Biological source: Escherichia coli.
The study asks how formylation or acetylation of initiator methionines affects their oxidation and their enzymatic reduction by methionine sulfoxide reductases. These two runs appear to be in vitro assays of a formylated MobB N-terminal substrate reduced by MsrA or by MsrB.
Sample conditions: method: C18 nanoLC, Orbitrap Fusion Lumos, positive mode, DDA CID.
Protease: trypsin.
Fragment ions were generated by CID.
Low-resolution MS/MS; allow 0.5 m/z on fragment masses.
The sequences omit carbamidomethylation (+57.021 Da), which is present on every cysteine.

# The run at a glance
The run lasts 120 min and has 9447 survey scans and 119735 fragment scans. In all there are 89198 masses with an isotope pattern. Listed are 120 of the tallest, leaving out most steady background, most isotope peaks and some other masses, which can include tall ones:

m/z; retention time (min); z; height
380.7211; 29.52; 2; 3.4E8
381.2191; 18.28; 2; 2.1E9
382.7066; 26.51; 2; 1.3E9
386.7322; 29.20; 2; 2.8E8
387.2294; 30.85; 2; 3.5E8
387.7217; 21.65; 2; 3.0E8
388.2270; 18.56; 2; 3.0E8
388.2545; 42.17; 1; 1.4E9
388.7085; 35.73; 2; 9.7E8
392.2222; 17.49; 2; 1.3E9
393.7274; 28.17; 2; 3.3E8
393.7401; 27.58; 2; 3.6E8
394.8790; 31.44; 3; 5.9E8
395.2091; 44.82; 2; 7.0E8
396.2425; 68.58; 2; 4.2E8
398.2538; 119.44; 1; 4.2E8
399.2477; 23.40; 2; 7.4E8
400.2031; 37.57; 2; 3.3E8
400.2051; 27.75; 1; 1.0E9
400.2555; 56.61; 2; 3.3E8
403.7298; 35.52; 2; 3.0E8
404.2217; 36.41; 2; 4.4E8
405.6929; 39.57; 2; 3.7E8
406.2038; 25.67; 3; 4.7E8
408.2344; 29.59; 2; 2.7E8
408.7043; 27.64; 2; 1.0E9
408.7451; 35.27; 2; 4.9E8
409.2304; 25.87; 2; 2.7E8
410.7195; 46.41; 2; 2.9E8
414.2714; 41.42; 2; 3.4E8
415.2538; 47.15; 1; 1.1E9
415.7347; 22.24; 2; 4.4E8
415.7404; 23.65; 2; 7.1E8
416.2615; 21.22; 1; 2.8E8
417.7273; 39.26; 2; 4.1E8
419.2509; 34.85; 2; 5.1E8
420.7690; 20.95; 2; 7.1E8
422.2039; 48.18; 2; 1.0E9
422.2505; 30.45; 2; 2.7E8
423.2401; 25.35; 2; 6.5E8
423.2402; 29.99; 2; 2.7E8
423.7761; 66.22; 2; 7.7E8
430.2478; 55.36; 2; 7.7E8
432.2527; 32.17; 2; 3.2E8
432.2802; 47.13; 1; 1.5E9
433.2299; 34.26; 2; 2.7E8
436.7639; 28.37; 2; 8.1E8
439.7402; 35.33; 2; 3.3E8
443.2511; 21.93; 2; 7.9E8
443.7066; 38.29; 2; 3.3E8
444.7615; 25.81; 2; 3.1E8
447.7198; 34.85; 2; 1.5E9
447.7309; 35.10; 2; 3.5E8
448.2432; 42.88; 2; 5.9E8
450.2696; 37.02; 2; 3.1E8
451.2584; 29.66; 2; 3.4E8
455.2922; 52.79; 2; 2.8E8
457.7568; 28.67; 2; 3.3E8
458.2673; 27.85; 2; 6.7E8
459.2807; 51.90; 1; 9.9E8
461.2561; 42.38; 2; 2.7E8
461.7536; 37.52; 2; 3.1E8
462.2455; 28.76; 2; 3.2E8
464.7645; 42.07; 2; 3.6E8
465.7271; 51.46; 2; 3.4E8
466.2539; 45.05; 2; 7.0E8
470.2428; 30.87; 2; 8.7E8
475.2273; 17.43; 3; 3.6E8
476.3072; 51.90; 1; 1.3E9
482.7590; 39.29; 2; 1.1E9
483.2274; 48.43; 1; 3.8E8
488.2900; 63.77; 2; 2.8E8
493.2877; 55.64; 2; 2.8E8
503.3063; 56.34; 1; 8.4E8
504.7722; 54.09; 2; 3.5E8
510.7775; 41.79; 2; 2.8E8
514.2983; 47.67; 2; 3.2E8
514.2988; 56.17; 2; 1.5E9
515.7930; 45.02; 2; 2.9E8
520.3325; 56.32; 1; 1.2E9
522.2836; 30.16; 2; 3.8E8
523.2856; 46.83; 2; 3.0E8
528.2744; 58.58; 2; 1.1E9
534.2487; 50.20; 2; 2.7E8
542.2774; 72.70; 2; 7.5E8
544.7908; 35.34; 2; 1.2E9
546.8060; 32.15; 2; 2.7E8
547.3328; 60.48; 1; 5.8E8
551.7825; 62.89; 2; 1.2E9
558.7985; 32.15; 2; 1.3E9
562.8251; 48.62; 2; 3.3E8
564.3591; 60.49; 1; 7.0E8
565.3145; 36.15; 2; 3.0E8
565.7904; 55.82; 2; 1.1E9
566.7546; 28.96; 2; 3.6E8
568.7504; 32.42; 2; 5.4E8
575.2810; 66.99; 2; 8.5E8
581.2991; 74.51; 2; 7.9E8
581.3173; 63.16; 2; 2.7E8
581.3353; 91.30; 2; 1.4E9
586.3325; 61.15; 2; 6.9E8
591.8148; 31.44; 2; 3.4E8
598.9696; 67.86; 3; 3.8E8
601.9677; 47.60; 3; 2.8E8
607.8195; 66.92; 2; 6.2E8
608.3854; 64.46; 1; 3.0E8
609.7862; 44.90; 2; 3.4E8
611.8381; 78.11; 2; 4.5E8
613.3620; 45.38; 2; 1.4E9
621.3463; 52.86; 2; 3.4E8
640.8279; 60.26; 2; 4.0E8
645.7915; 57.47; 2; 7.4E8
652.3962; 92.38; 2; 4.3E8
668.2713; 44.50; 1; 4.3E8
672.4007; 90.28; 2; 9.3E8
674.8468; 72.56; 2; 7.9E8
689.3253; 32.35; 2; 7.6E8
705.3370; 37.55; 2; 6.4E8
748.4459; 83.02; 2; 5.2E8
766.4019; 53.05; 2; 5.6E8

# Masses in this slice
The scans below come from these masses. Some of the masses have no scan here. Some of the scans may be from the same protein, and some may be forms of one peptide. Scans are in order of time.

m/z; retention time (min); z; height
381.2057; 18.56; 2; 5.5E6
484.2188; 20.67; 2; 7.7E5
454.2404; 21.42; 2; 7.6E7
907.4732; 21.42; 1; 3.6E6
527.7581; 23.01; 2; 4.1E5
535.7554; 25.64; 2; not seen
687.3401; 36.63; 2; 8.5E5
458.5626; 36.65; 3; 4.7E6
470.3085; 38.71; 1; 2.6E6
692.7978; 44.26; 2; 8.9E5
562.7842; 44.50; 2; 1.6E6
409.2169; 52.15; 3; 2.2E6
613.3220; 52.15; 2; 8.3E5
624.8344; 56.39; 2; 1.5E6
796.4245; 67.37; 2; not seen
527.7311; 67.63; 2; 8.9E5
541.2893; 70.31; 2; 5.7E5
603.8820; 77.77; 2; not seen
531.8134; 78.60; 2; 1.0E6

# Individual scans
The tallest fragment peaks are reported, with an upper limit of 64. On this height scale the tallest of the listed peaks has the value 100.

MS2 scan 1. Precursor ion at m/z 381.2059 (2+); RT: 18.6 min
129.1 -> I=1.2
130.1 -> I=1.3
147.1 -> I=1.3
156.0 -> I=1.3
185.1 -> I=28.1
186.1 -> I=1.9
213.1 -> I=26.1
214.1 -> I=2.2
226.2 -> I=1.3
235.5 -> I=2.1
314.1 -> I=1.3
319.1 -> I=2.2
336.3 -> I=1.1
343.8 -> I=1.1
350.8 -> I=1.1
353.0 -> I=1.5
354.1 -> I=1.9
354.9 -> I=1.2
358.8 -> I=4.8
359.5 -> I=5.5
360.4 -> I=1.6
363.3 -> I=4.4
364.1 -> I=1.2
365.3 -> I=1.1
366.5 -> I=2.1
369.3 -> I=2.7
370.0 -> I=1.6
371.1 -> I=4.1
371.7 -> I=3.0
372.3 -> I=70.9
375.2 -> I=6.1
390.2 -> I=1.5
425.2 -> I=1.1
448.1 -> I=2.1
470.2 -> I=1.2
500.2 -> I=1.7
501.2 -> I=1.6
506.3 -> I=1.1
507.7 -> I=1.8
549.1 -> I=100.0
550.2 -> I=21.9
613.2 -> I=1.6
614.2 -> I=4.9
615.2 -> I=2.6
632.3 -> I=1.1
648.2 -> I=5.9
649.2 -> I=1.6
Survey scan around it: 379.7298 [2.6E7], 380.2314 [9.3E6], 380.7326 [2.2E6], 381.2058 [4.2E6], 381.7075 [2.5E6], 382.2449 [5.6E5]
Plausible peptides:
1) IVTEGDK	confident
Source protein: Stationary-phase-induced ribosome-associated protein (sra, P68193)
Annotation: 185.1 (a2), 213.1 (b2), 319.1 (y3), 372.3 (precursor-H2O++), 448.1 (y4), 549.1 (y5), 550.2 (y5 M+1), 648.2 (y6), 649.2 (y6 M+1)

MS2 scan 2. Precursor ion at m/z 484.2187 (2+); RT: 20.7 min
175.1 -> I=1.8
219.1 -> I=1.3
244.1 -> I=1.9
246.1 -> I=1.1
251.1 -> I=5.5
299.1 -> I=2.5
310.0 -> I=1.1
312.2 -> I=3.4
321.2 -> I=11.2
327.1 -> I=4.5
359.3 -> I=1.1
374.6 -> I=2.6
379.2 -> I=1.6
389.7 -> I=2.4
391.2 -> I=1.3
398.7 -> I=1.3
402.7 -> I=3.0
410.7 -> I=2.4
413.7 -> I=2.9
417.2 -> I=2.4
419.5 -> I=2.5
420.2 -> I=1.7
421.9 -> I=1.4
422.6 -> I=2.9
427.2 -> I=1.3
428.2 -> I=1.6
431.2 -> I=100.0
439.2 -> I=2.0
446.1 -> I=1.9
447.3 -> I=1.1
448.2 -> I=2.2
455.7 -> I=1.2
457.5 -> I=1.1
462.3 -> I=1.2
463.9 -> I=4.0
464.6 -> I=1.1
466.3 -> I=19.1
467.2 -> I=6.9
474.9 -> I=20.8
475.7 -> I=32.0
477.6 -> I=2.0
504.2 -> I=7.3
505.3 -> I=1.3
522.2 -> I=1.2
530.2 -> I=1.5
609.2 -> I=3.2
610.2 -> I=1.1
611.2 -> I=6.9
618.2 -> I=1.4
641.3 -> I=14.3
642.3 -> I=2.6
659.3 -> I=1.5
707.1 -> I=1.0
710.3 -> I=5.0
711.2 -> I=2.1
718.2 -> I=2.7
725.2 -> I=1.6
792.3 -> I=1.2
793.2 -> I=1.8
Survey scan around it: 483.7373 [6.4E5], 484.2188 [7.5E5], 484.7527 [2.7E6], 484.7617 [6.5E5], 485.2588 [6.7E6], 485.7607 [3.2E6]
Plausible peptides:
1) YM(+31.99)HSLER	fairly confident
Source protein: Glycine dehydrogenase (decarboxylating) (gcvP, P33195)
Annotation: 299.1 (a2), 321.2 (y5++), 327.1 (b2), 402.7 (y6++), 417.2 (y3), 475.7 (precursor-H2O++), 504.2 (y4), 505.3 (y4 M+1), 641.3 (y5), 642.3 (y5 M+1)

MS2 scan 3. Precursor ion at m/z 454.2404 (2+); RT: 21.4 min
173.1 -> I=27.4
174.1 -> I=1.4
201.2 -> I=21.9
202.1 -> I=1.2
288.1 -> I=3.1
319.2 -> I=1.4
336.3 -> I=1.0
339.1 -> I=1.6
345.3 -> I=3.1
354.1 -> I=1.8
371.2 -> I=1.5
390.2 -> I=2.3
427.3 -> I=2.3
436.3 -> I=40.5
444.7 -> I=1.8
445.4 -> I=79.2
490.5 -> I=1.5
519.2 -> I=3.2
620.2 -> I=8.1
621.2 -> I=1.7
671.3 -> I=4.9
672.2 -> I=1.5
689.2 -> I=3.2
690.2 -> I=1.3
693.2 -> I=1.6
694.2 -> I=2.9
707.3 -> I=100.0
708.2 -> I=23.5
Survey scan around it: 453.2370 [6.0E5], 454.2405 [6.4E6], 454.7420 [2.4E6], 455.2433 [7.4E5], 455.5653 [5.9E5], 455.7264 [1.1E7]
Plausible peptides:
1) SLSTEATAK	confident
Source protein: Small ribosomal subunit protein uS15 (rpsO, P0ADZ4)
Annotation: 173.1 (a2), 201.2 (b2), 288.1 (b3), 345.3 (y7-H2O++), 390.2 (y4), 445.4 (precursor-H2O++), 519.2 (y5), 620.2 (y6), 621.2 (y6 M+1), 689.2 (y7-H2O), 707.3 (y7), 708.2 (y7 M+1)

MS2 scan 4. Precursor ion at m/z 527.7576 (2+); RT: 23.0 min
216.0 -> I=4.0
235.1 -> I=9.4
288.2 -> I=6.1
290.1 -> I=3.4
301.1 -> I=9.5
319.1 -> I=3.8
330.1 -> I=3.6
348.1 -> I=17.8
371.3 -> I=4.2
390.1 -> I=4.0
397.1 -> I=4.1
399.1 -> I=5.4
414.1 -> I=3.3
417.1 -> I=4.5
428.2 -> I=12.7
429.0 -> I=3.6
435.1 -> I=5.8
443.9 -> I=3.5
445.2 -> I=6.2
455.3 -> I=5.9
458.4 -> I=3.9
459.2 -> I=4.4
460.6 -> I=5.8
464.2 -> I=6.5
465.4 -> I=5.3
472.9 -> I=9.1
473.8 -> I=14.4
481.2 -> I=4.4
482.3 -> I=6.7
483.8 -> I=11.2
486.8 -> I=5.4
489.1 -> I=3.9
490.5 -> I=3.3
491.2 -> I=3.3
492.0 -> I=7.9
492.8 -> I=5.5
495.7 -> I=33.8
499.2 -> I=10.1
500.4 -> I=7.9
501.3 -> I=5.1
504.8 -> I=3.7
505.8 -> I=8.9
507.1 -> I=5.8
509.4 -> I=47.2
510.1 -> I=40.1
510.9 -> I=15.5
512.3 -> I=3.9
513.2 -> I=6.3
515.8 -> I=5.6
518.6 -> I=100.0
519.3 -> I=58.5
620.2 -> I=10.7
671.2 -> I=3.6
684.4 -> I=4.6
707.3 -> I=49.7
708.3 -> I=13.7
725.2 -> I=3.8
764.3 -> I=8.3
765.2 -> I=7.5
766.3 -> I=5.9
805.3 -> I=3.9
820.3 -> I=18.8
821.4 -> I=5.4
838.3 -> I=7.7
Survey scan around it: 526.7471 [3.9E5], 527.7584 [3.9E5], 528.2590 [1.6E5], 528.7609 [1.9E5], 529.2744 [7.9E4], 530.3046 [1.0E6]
Relative to scan 3, the neutral mass is about 147.03 Da heavier. Recurring here: scan 3's y4, y5, y6 and y7. Shifted by that mass: that scan's b2 to 348.1 (b3 here), b3 to 435.1 (b4 here).
Plausible peptides:
1) M(+15.99)SLSTEATAK	confident
Source protein: Small ribosomal subunit protein uS15 (rpsO, P0ADZ4)
Annotation: 235.1 (b2), 301.1 (y3-H2O), 319.1 (y3), 330.1 (b3-H2O), 348.1 (b3), 390.1 (y4), 417.1 (b4-H2O), 435.1 (b4), 518.6 (precursor-H2O++), 519.3 (y5), 620.2 (y6), 707.3 (y7), 708.3 (y7 M+1), 820.3 (y8), 821.4 (y8 M+1)

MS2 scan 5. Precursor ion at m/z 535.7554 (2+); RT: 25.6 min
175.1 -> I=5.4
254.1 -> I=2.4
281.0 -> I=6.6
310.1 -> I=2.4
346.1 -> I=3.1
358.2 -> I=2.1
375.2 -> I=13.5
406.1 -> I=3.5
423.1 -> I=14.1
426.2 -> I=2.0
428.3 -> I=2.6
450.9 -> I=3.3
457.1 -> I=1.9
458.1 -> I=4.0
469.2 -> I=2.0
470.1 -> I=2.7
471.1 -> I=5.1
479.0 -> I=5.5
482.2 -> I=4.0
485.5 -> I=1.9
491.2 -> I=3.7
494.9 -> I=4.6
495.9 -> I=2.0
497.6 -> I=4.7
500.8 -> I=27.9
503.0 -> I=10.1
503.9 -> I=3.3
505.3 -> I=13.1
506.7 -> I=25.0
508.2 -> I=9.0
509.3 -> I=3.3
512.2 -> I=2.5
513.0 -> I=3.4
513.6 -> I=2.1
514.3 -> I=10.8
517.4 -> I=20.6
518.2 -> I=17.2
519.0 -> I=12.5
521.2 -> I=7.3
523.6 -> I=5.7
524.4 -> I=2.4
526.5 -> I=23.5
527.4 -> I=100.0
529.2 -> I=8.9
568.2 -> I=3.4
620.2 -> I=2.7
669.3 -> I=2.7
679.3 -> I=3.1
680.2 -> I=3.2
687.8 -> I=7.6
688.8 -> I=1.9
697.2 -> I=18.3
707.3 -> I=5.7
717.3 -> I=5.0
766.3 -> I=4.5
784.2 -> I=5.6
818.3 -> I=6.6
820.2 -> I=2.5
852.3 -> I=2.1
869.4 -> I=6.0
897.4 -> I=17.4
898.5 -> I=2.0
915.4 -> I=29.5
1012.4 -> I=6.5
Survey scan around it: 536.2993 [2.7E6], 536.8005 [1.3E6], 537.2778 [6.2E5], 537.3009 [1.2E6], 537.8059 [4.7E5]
Plausible peptides: unidentified

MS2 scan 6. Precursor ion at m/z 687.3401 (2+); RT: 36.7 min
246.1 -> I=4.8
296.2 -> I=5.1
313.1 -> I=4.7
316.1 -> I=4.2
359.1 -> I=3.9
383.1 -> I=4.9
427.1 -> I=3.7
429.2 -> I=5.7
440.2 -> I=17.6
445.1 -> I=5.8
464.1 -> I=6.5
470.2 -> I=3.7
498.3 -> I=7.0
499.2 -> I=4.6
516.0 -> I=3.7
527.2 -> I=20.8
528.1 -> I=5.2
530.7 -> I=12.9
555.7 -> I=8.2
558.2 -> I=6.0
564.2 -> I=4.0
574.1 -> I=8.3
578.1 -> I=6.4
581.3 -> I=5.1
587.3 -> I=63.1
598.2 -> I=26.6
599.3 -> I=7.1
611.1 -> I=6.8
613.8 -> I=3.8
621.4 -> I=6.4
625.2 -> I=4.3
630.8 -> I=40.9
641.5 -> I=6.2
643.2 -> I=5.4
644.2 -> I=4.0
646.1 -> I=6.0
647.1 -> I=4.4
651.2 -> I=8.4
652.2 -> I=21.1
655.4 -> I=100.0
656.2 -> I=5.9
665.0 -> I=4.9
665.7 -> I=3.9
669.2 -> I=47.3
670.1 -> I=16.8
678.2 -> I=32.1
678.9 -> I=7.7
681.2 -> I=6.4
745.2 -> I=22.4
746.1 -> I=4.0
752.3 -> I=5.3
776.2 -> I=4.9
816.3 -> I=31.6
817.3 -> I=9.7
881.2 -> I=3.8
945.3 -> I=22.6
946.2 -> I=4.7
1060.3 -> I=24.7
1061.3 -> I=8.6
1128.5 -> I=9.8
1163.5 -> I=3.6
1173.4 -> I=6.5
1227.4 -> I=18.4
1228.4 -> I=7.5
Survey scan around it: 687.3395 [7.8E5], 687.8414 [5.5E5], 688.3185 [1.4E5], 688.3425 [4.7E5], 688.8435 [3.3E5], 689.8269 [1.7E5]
Plausible peptides:
1) ISLDEAM(+15.99)ASGHVK	confident
Source protein: Phosphoglucomutase (pgm, P36938)
Annotation: 246.1 (y2), 296.2 (b3-H2O), 383.1 (y3), 429.2 (b4), 440.2 (y4), 527.2 (y5), 528.1 (y5 M+1), 530.7 (y10++), 555.7 (b11-H2O++), 558.2 (b5), 581.3 (y6-NH3), 587.3 (y11++), 598.2 (y6), 599.3 (y6 M+1), 630.8 (y12++), 678.2 (precursor-H2O++), 745.2 (y7), 746.1 (y7 M+1), 776.2 (b7), 816.3 (y8), 817.3 (y8 M+1), 945.3 (y9), 946.2 (y9 M+1), 1060.3 (y10), 1061.3 (y10 M+1), 1128.5 (b11), 1173.4 (y11), 1227.4 (b12), 1228.4 (b12 M+1)

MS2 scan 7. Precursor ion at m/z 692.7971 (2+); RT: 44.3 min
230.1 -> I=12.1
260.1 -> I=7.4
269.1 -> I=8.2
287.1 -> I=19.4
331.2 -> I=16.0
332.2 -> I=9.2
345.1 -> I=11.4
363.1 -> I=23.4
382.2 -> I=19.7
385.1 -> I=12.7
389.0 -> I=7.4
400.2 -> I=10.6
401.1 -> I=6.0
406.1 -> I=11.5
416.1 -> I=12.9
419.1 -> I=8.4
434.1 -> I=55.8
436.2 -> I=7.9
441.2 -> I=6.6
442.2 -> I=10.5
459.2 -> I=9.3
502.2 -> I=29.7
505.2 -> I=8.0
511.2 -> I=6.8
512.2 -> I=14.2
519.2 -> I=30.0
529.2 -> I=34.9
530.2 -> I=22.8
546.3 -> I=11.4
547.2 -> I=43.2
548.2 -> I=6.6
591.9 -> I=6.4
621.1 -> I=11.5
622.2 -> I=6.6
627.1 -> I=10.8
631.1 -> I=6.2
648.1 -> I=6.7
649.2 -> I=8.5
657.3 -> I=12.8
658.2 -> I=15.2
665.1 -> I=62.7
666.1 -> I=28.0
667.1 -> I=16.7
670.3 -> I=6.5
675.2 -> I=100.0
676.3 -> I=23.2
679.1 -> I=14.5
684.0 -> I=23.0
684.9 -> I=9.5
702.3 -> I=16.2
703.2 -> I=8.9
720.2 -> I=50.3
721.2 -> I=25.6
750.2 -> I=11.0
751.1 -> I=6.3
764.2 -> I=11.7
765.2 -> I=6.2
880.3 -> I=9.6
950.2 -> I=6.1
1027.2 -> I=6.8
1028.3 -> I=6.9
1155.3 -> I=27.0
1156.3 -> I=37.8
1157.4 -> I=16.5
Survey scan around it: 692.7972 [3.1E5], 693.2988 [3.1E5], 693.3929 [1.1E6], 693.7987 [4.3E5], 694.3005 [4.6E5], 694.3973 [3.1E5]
Plausible peptides:
1) LTGYDAVCM(+15.99)QPN	confident
Source protein: Glycine dehydrogenase (decarboxylating) (gcvP, P33195)
Annotation: 230.1 (y2), 505.2 (y4), 621.1 (b6), 648.1 (y5-NH3), 665.1 (y5), 666.1 (y5 M+1), 702.3 (b7-H2O), 703.2 (b7-H2O M+1), 720.2 (b7), 721.2 (b7 M+1), 764.2 (y6), 765.2 (y6 M+1), 880.3 (b8), 950.2 (y8), 1027.2 (b9), 1155.3 (b10)

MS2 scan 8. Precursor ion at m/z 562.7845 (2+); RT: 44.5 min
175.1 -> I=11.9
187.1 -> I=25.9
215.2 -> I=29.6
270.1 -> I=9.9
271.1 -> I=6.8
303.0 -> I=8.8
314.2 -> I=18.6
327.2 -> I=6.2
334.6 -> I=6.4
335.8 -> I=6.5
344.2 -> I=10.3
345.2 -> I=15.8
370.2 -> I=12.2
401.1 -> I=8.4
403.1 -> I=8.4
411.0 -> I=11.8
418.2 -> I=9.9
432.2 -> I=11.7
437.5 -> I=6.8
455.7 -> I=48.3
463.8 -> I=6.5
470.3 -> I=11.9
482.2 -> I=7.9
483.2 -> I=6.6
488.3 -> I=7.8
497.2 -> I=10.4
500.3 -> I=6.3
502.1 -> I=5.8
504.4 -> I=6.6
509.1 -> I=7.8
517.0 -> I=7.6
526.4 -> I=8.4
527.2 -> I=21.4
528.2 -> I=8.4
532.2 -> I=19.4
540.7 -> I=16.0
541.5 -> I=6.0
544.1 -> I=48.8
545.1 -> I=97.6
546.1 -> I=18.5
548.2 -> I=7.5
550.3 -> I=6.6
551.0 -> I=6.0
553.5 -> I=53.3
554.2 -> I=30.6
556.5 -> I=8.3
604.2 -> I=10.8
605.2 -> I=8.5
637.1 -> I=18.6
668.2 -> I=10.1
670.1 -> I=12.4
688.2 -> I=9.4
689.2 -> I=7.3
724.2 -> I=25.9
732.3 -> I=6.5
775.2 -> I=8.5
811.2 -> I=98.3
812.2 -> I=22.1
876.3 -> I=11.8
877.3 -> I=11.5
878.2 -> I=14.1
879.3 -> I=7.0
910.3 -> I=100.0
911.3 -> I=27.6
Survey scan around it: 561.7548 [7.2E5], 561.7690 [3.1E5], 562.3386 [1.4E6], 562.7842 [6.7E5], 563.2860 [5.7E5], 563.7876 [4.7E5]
Plausible peptides:
1) TLVSSAM(+31.99)IDR	fairly confident
Source protein: Phosphoglucomutase (pgm, P36938)
Annotation: 175.1 (y1), 187.1 (a2), 215.2 (b2), 314.2 (b3), 401.1 (b4), 403.1 (y3), 455.7 (y8++), 488.3 (b5), 548.2 (y4-H2O), 553.5 (precursor-H2O++), 637.1 (y5), 724.2 (y6), 811.2 (y7), 812.2 (y7 M+1), 910.3 (y8), 911.3 (y8 M+1)

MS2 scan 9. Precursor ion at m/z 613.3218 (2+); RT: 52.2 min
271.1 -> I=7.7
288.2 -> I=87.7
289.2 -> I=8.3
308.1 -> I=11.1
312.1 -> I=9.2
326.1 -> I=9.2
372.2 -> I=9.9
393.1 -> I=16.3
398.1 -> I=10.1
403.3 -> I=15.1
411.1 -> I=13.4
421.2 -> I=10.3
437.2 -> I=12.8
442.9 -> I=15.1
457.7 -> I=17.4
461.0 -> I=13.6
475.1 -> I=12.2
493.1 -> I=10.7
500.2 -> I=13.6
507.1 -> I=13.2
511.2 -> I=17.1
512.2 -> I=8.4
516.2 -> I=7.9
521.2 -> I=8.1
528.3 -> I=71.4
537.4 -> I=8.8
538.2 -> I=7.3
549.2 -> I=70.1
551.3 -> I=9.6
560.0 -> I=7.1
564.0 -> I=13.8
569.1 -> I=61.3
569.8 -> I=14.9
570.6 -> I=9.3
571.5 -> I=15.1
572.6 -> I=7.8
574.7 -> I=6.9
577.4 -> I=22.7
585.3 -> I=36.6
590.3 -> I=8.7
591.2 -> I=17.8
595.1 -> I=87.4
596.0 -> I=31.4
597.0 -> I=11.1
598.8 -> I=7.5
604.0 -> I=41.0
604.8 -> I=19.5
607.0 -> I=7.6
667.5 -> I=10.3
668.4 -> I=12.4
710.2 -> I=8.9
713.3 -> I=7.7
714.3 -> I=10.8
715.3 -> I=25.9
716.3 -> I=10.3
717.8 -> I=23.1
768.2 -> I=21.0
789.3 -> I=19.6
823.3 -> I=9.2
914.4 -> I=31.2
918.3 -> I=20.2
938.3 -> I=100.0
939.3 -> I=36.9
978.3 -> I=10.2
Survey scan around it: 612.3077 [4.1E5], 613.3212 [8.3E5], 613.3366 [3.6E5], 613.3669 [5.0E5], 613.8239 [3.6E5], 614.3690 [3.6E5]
Plausible peptides:
1) VAHECILDIR	confident
Source protein: Glycine dehydrogenase (decarboxylating) (gcvP, P33195)
Annotation: 271.1 (y2-NH3), 288.2 (y2), 308.1 (b3), 403.3 (y3), 437.2 (b4), 516.2 (y4), 528.3 (y8++), 604.0 (precursor-H2O++), 710.2 (b6), 789.3 (y6), 823.3 (b7), 918.3 (y7), 938.3 (b8), 939.3 (b8 M+1)

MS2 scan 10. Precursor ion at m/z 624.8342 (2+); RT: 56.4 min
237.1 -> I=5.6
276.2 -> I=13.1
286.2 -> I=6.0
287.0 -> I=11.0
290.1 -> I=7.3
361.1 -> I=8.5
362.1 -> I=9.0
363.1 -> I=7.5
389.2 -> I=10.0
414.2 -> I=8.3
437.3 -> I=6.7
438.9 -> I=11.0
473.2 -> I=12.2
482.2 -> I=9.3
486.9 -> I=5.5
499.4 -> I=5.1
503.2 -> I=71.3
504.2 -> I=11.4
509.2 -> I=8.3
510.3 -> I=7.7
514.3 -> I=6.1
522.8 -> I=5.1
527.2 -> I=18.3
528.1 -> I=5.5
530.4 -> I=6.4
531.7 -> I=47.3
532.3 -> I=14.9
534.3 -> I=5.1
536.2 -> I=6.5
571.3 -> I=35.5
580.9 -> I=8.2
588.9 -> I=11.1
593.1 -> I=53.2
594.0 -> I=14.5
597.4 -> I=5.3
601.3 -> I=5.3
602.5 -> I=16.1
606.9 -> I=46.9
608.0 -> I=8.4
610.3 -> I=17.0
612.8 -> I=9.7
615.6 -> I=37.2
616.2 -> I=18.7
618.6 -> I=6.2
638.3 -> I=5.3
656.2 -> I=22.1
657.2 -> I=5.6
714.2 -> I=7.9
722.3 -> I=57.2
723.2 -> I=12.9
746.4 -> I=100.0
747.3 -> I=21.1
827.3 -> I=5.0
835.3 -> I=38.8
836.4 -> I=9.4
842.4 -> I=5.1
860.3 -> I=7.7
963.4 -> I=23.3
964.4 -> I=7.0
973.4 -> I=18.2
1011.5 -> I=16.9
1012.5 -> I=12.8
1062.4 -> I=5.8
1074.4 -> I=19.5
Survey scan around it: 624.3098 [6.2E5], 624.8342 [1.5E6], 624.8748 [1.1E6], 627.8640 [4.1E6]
Plausible peptides:
1) SVVQIEGM(+15.99)LTR	confident
Source protein: Glycine dehydrogenase (decarboxylating) (gcvP, P33195)
Annotation: 276.2 (y2), 286.2 (b3), 362.1 (y6++), 389.2 (y3), 414.2 (b4), 473.2 (y8-H2O++), 482.2 (y8++), 509.2 (b5-H2O), 527.2 (b5), 528.1 (b5 M+1), 531.7 (y9++), 536.2 (y4), 593.1 (y5), 594.0 (y5 M+1), 615.6 (precursor-H2O++), 638.3 (b6-H2O), 656.2 (b6), 657.2 (b6 M+1), 722.3 (y6), 723.2 (y6 M+1), 835.3 (y7), 836.4 (y7 M+1), 842.4 (b8-H2O), 860.3 (b8), 963.4 (y8), 964.4 (y8 M+1), 973.4 (b9), 1062.4 (y9), 1074.4 (b10)

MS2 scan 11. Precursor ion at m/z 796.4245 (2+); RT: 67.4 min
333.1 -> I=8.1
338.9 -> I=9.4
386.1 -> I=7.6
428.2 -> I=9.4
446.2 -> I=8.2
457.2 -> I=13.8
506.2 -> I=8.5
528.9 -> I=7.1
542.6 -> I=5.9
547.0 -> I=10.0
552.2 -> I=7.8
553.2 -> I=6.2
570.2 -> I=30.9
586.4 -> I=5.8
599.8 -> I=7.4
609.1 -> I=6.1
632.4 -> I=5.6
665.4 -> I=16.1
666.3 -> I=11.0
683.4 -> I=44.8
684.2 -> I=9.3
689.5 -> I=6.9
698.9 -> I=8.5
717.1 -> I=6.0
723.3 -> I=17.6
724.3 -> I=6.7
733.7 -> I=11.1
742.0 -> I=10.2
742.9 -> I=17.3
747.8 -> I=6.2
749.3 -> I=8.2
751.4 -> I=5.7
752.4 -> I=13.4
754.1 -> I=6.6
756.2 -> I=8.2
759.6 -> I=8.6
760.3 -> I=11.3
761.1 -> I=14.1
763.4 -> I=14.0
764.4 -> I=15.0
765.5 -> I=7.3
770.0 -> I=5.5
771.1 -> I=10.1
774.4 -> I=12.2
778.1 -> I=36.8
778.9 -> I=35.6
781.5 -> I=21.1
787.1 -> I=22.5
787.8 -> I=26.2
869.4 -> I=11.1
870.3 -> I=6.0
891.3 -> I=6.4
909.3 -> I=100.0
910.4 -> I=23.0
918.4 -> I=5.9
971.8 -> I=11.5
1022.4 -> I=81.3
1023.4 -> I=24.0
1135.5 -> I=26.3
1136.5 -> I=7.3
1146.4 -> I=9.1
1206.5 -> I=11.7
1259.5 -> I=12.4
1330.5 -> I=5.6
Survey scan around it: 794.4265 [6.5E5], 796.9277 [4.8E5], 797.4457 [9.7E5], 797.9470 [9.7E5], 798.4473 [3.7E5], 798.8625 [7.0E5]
Plausible peptides:
1) ASQVAILN(+0.98)ANYIASR	fairly confident
Source protein: Glycine dehydrogenase (decarboxylating) (gcvP, P33195)
Annotation: 333.1 (y3), 386.1 (b4), 428.2 (y4-H2O), 446.2 (y4), 457.2 (b5), 552.2 (b6-H2O), 570.2 (b6), 609.1 (y5), 665.4 (b7-H2O), 683.4 (b7), 684.2 (b7 M+1), 723.3 (y6), 724.3 (y6 M+1), 869.4 (b9), 870.3 (b9 M+1), 891.3 (y8-H2O), 909.3 (y8), 910.4 (y8 M+1), 1022.4 (y9), 1023.4 (y9 M+1), 1135.5 (y10), 1136.5 (y10 M+1), 1146.4 (b11), 1206.5 (y11), 1259.5 (b12), 1330.5 (b13)

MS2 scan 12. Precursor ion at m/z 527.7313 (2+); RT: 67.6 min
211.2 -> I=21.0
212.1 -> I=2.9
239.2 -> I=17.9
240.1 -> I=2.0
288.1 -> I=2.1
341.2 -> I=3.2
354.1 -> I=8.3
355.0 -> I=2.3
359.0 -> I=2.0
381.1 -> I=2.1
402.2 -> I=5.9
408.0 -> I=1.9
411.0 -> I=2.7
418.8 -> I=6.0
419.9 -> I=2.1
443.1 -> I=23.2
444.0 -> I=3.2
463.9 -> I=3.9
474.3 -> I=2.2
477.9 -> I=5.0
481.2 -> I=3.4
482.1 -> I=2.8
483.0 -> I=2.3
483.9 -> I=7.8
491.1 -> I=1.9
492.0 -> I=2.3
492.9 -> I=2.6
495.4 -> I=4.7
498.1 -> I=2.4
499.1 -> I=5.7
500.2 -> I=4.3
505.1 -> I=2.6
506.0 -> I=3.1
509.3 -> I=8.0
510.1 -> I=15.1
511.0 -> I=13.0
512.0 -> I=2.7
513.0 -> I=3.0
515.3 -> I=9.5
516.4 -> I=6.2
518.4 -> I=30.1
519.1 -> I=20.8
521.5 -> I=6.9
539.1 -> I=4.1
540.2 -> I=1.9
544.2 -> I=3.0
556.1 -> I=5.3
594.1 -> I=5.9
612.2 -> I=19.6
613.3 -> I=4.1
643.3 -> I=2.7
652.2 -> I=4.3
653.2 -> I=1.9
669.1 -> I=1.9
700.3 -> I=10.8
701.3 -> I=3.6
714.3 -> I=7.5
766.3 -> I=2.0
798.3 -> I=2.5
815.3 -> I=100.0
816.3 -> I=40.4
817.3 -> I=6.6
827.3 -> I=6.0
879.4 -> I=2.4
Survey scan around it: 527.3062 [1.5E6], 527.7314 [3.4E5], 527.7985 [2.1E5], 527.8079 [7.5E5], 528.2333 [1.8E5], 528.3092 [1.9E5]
Plausible peptides:
1) FTSYIGM(+15.99)GY	confident
Source protein: Glycine dehydrogenase (decarboxylating) (gcvP, P33195)
Annotation: 239.2 (y2), 443.1 (y4), 444.0 (y4 M+1), 481.2 (b4-H2O), 499.1 (b4), 518.4 (precursor-H2O++), 556.1 (y5), 594.1 (b5-H2O), 612.2 (b5), 613.3 (b5 M+1), 798.3 (b7-H2O)

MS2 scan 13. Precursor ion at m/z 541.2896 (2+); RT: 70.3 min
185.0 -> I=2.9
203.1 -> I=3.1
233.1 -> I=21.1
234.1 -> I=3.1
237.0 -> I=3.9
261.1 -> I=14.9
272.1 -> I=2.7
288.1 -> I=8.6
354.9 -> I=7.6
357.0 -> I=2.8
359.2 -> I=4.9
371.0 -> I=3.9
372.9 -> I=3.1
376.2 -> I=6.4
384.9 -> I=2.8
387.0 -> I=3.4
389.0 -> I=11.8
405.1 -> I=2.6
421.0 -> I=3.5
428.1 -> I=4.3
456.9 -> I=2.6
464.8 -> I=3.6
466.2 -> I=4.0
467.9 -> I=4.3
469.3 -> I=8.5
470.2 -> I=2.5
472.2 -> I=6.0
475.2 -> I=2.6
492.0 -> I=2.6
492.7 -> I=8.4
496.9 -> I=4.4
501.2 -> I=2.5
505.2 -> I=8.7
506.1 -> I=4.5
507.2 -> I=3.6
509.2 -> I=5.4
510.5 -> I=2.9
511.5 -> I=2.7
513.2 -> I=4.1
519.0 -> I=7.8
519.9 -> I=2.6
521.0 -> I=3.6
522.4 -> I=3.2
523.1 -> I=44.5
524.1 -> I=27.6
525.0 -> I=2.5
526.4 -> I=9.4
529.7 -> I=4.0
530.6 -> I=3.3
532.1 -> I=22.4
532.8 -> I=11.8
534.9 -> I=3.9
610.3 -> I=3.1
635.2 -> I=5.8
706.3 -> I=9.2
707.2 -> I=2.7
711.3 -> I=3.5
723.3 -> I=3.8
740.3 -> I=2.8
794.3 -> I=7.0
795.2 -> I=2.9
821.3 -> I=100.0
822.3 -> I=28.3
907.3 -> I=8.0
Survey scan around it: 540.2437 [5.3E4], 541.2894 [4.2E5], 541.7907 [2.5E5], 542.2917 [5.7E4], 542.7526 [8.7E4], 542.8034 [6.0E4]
Plausible peptides:
1) FIDAM(+31.99)LAIR	fairly confident
Source protein: Glycine dehydrogenase (decarboxylating) (gcvP, P33195)
Annotation: 233.1 (a2), 261.1 (b2), 288.1 (y2), 359.2 (y3), 376.2 (b3), 472.2 (y4), 532.1 (precursor-H2O++), 610.3 (b5), 635.2 (y5), 706.3 (y6), 707.2 (y6 M+1), 723.3 (b6), 794.3 (b7), 795.2 (b7 M+1), 821.3 (y7), 822.3 (y7 M+1), 907.3 (b8)

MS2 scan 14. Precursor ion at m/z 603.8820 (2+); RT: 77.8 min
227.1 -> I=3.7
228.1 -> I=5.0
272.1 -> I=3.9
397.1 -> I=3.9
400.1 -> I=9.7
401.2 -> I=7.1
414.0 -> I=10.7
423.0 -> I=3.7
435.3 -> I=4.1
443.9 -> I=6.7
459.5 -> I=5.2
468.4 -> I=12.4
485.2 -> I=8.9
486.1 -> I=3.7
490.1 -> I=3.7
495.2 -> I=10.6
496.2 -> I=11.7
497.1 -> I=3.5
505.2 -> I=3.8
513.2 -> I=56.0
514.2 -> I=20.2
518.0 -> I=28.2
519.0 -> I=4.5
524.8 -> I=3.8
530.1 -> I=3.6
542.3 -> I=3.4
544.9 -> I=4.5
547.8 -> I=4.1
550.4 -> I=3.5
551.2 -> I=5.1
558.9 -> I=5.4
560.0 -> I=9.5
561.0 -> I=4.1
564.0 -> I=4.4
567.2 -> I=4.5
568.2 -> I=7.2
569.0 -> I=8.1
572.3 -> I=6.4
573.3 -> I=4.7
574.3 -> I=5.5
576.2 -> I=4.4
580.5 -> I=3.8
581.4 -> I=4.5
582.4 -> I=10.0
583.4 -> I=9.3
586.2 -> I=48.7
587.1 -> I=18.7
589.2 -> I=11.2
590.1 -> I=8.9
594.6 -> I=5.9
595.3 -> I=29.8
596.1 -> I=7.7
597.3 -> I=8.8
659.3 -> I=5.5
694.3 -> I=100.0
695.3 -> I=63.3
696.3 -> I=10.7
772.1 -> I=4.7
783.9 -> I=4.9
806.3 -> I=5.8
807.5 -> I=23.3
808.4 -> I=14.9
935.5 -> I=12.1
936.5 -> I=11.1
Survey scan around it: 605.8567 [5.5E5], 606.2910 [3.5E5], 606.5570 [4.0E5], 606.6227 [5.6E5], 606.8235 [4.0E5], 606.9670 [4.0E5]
Plausible peptides:
1) TAVQLPPVILR	confident
Source protein: Glycine dehydrogenase (decarboxylating) (gcvP, P33195)
Annotation: 272.1 (b3), 400.1 (b4), 401.2 (y3), 468.4 (y8++), 485.2 (a5), 495.2 (b5-H2O), 496.2 (b5-NH3), 497.1 (b5-NH3 M+1), 513.2 (b5), 514.2 (b5 M+1), 518.0 (y9++), 597.3 (y5), 694.3 (y6), 806.3 (b8), 807.5 (y7), 808.4 (y7 M+1), 935.5 (y8)

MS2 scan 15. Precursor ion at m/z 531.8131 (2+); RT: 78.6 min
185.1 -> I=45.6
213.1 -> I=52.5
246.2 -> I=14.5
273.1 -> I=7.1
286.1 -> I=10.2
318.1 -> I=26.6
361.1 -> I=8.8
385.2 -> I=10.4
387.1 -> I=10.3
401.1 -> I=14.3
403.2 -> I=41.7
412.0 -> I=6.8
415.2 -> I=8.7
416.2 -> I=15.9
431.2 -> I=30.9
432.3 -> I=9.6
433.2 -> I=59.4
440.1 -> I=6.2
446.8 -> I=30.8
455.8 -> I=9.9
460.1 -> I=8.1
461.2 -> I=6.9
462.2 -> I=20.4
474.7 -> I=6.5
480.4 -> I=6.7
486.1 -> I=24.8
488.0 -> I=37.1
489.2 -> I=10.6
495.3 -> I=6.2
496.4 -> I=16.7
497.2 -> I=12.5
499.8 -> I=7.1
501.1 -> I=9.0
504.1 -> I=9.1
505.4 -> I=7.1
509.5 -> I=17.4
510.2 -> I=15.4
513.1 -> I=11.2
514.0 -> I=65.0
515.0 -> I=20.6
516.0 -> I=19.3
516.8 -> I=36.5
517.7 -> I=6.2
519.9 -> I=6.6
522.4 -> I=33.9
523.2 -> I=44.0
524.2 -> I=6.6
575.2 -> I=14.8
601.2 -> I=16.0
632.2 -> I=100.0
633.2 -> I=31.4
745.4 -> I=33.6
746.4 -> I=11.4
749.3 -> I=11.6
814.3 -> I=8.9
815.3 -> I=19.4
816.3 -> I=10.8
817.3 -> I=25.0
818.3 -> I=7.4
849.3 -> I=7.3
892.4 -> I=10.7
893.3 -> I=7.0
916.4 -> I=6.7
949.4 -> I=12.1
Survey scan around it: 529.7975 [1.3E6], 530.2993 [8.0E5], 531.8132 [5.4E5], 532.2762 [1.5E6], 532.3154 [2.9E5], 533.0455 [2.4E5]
Plausible peptides:
1) LGFIGITDVK	confident
Source protein: FMN-dependent NADH:quinone oxidoreductase (azoR, Q8X9S9)
Annotation: 246.2 (y2), 318.1 (b3), 361.1 (y3), 403.2 (a4), 431.2 (b4), 432.3 (b4 M+1), 446.8 (y8++), 462.2 (y4), 488.0 (b5), 522.4 (precursor-H2O++), 575.2 (y5), 601.2 (b6), 632.2 (y6), 633.2 (y6 M+1), 745.4 (y7), 746.4 (y7 M+1), 817.3 (b8), 818.3 (b8 M+1), 892.4 (y8), 893.3 (y8 M+1), 916.4 (b9), 949.4 (y9)

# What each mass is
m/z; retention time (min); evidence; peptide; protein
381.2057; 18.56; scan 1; IVTEGDK; sra
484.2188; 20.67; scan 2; YM(+31.99)HSLER; gcvP
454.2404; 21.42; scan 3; SLSTEATAK; rpsO
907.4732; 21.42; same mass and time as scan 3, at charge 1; SLSTEATAK; rpsO
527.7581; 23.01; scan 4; M(+15.99)SLSTEATAK; rpsO
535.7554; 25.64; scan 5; not assigned; -
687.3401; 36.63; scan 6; ISLDEAM(+15.99)ASGHVK; pgm
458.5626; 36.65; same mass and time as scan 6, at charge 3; ISLDEAM(+15.99)ASGHVK; pgm
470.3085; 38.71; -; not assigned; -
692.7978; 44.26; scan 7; LTGYDAVCM(+15.99)QPN; gcvP
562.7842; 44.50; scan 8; TLVSSAM(+31.99)IDR; pgm
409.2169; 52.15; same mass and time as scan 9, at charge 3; VAHECILDIR; gcvP
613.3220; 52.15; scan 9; VAHECILDIR; gcvP
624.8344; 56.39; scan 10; SVVQIEGM(+15.99)LTR; gcvP
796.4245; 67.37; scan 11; ASQVAILN(+0.98)ANYIASR; gcvP
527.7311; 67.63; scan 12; FTSYIGM(+15.99)GY; gcvP
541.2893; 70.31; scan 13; FIDAM(+31.99)LAIR; gcvP
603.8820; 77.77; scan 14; TAVQLPPVILR; gcvP
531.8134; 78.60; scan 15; LGFIGITDVK; azoR

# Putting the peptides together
- Scans 2, 7, 9, 10, 11, 12, 13 and 14: 8 peptides of Glycine dehydrogenase (decarboxylating) (gcvP, P33195). These scans cover residues 81-100, 491-497, 559-570, 738-748, 781-795, 811-820 and 871-879 of its 957 residues.
- Scans 3 and 4: 2 peptides of Small ribosomal subunit protein uS15 (rpsO, P0ADZ4). These scans cover residues 1-10 of its 89 residues.
- Scans 6 and 8: 2 peptides of Phosphoglucomutase (pgm, P36938). These scans cover residues 191-203 and 348-357 of its 546 residues.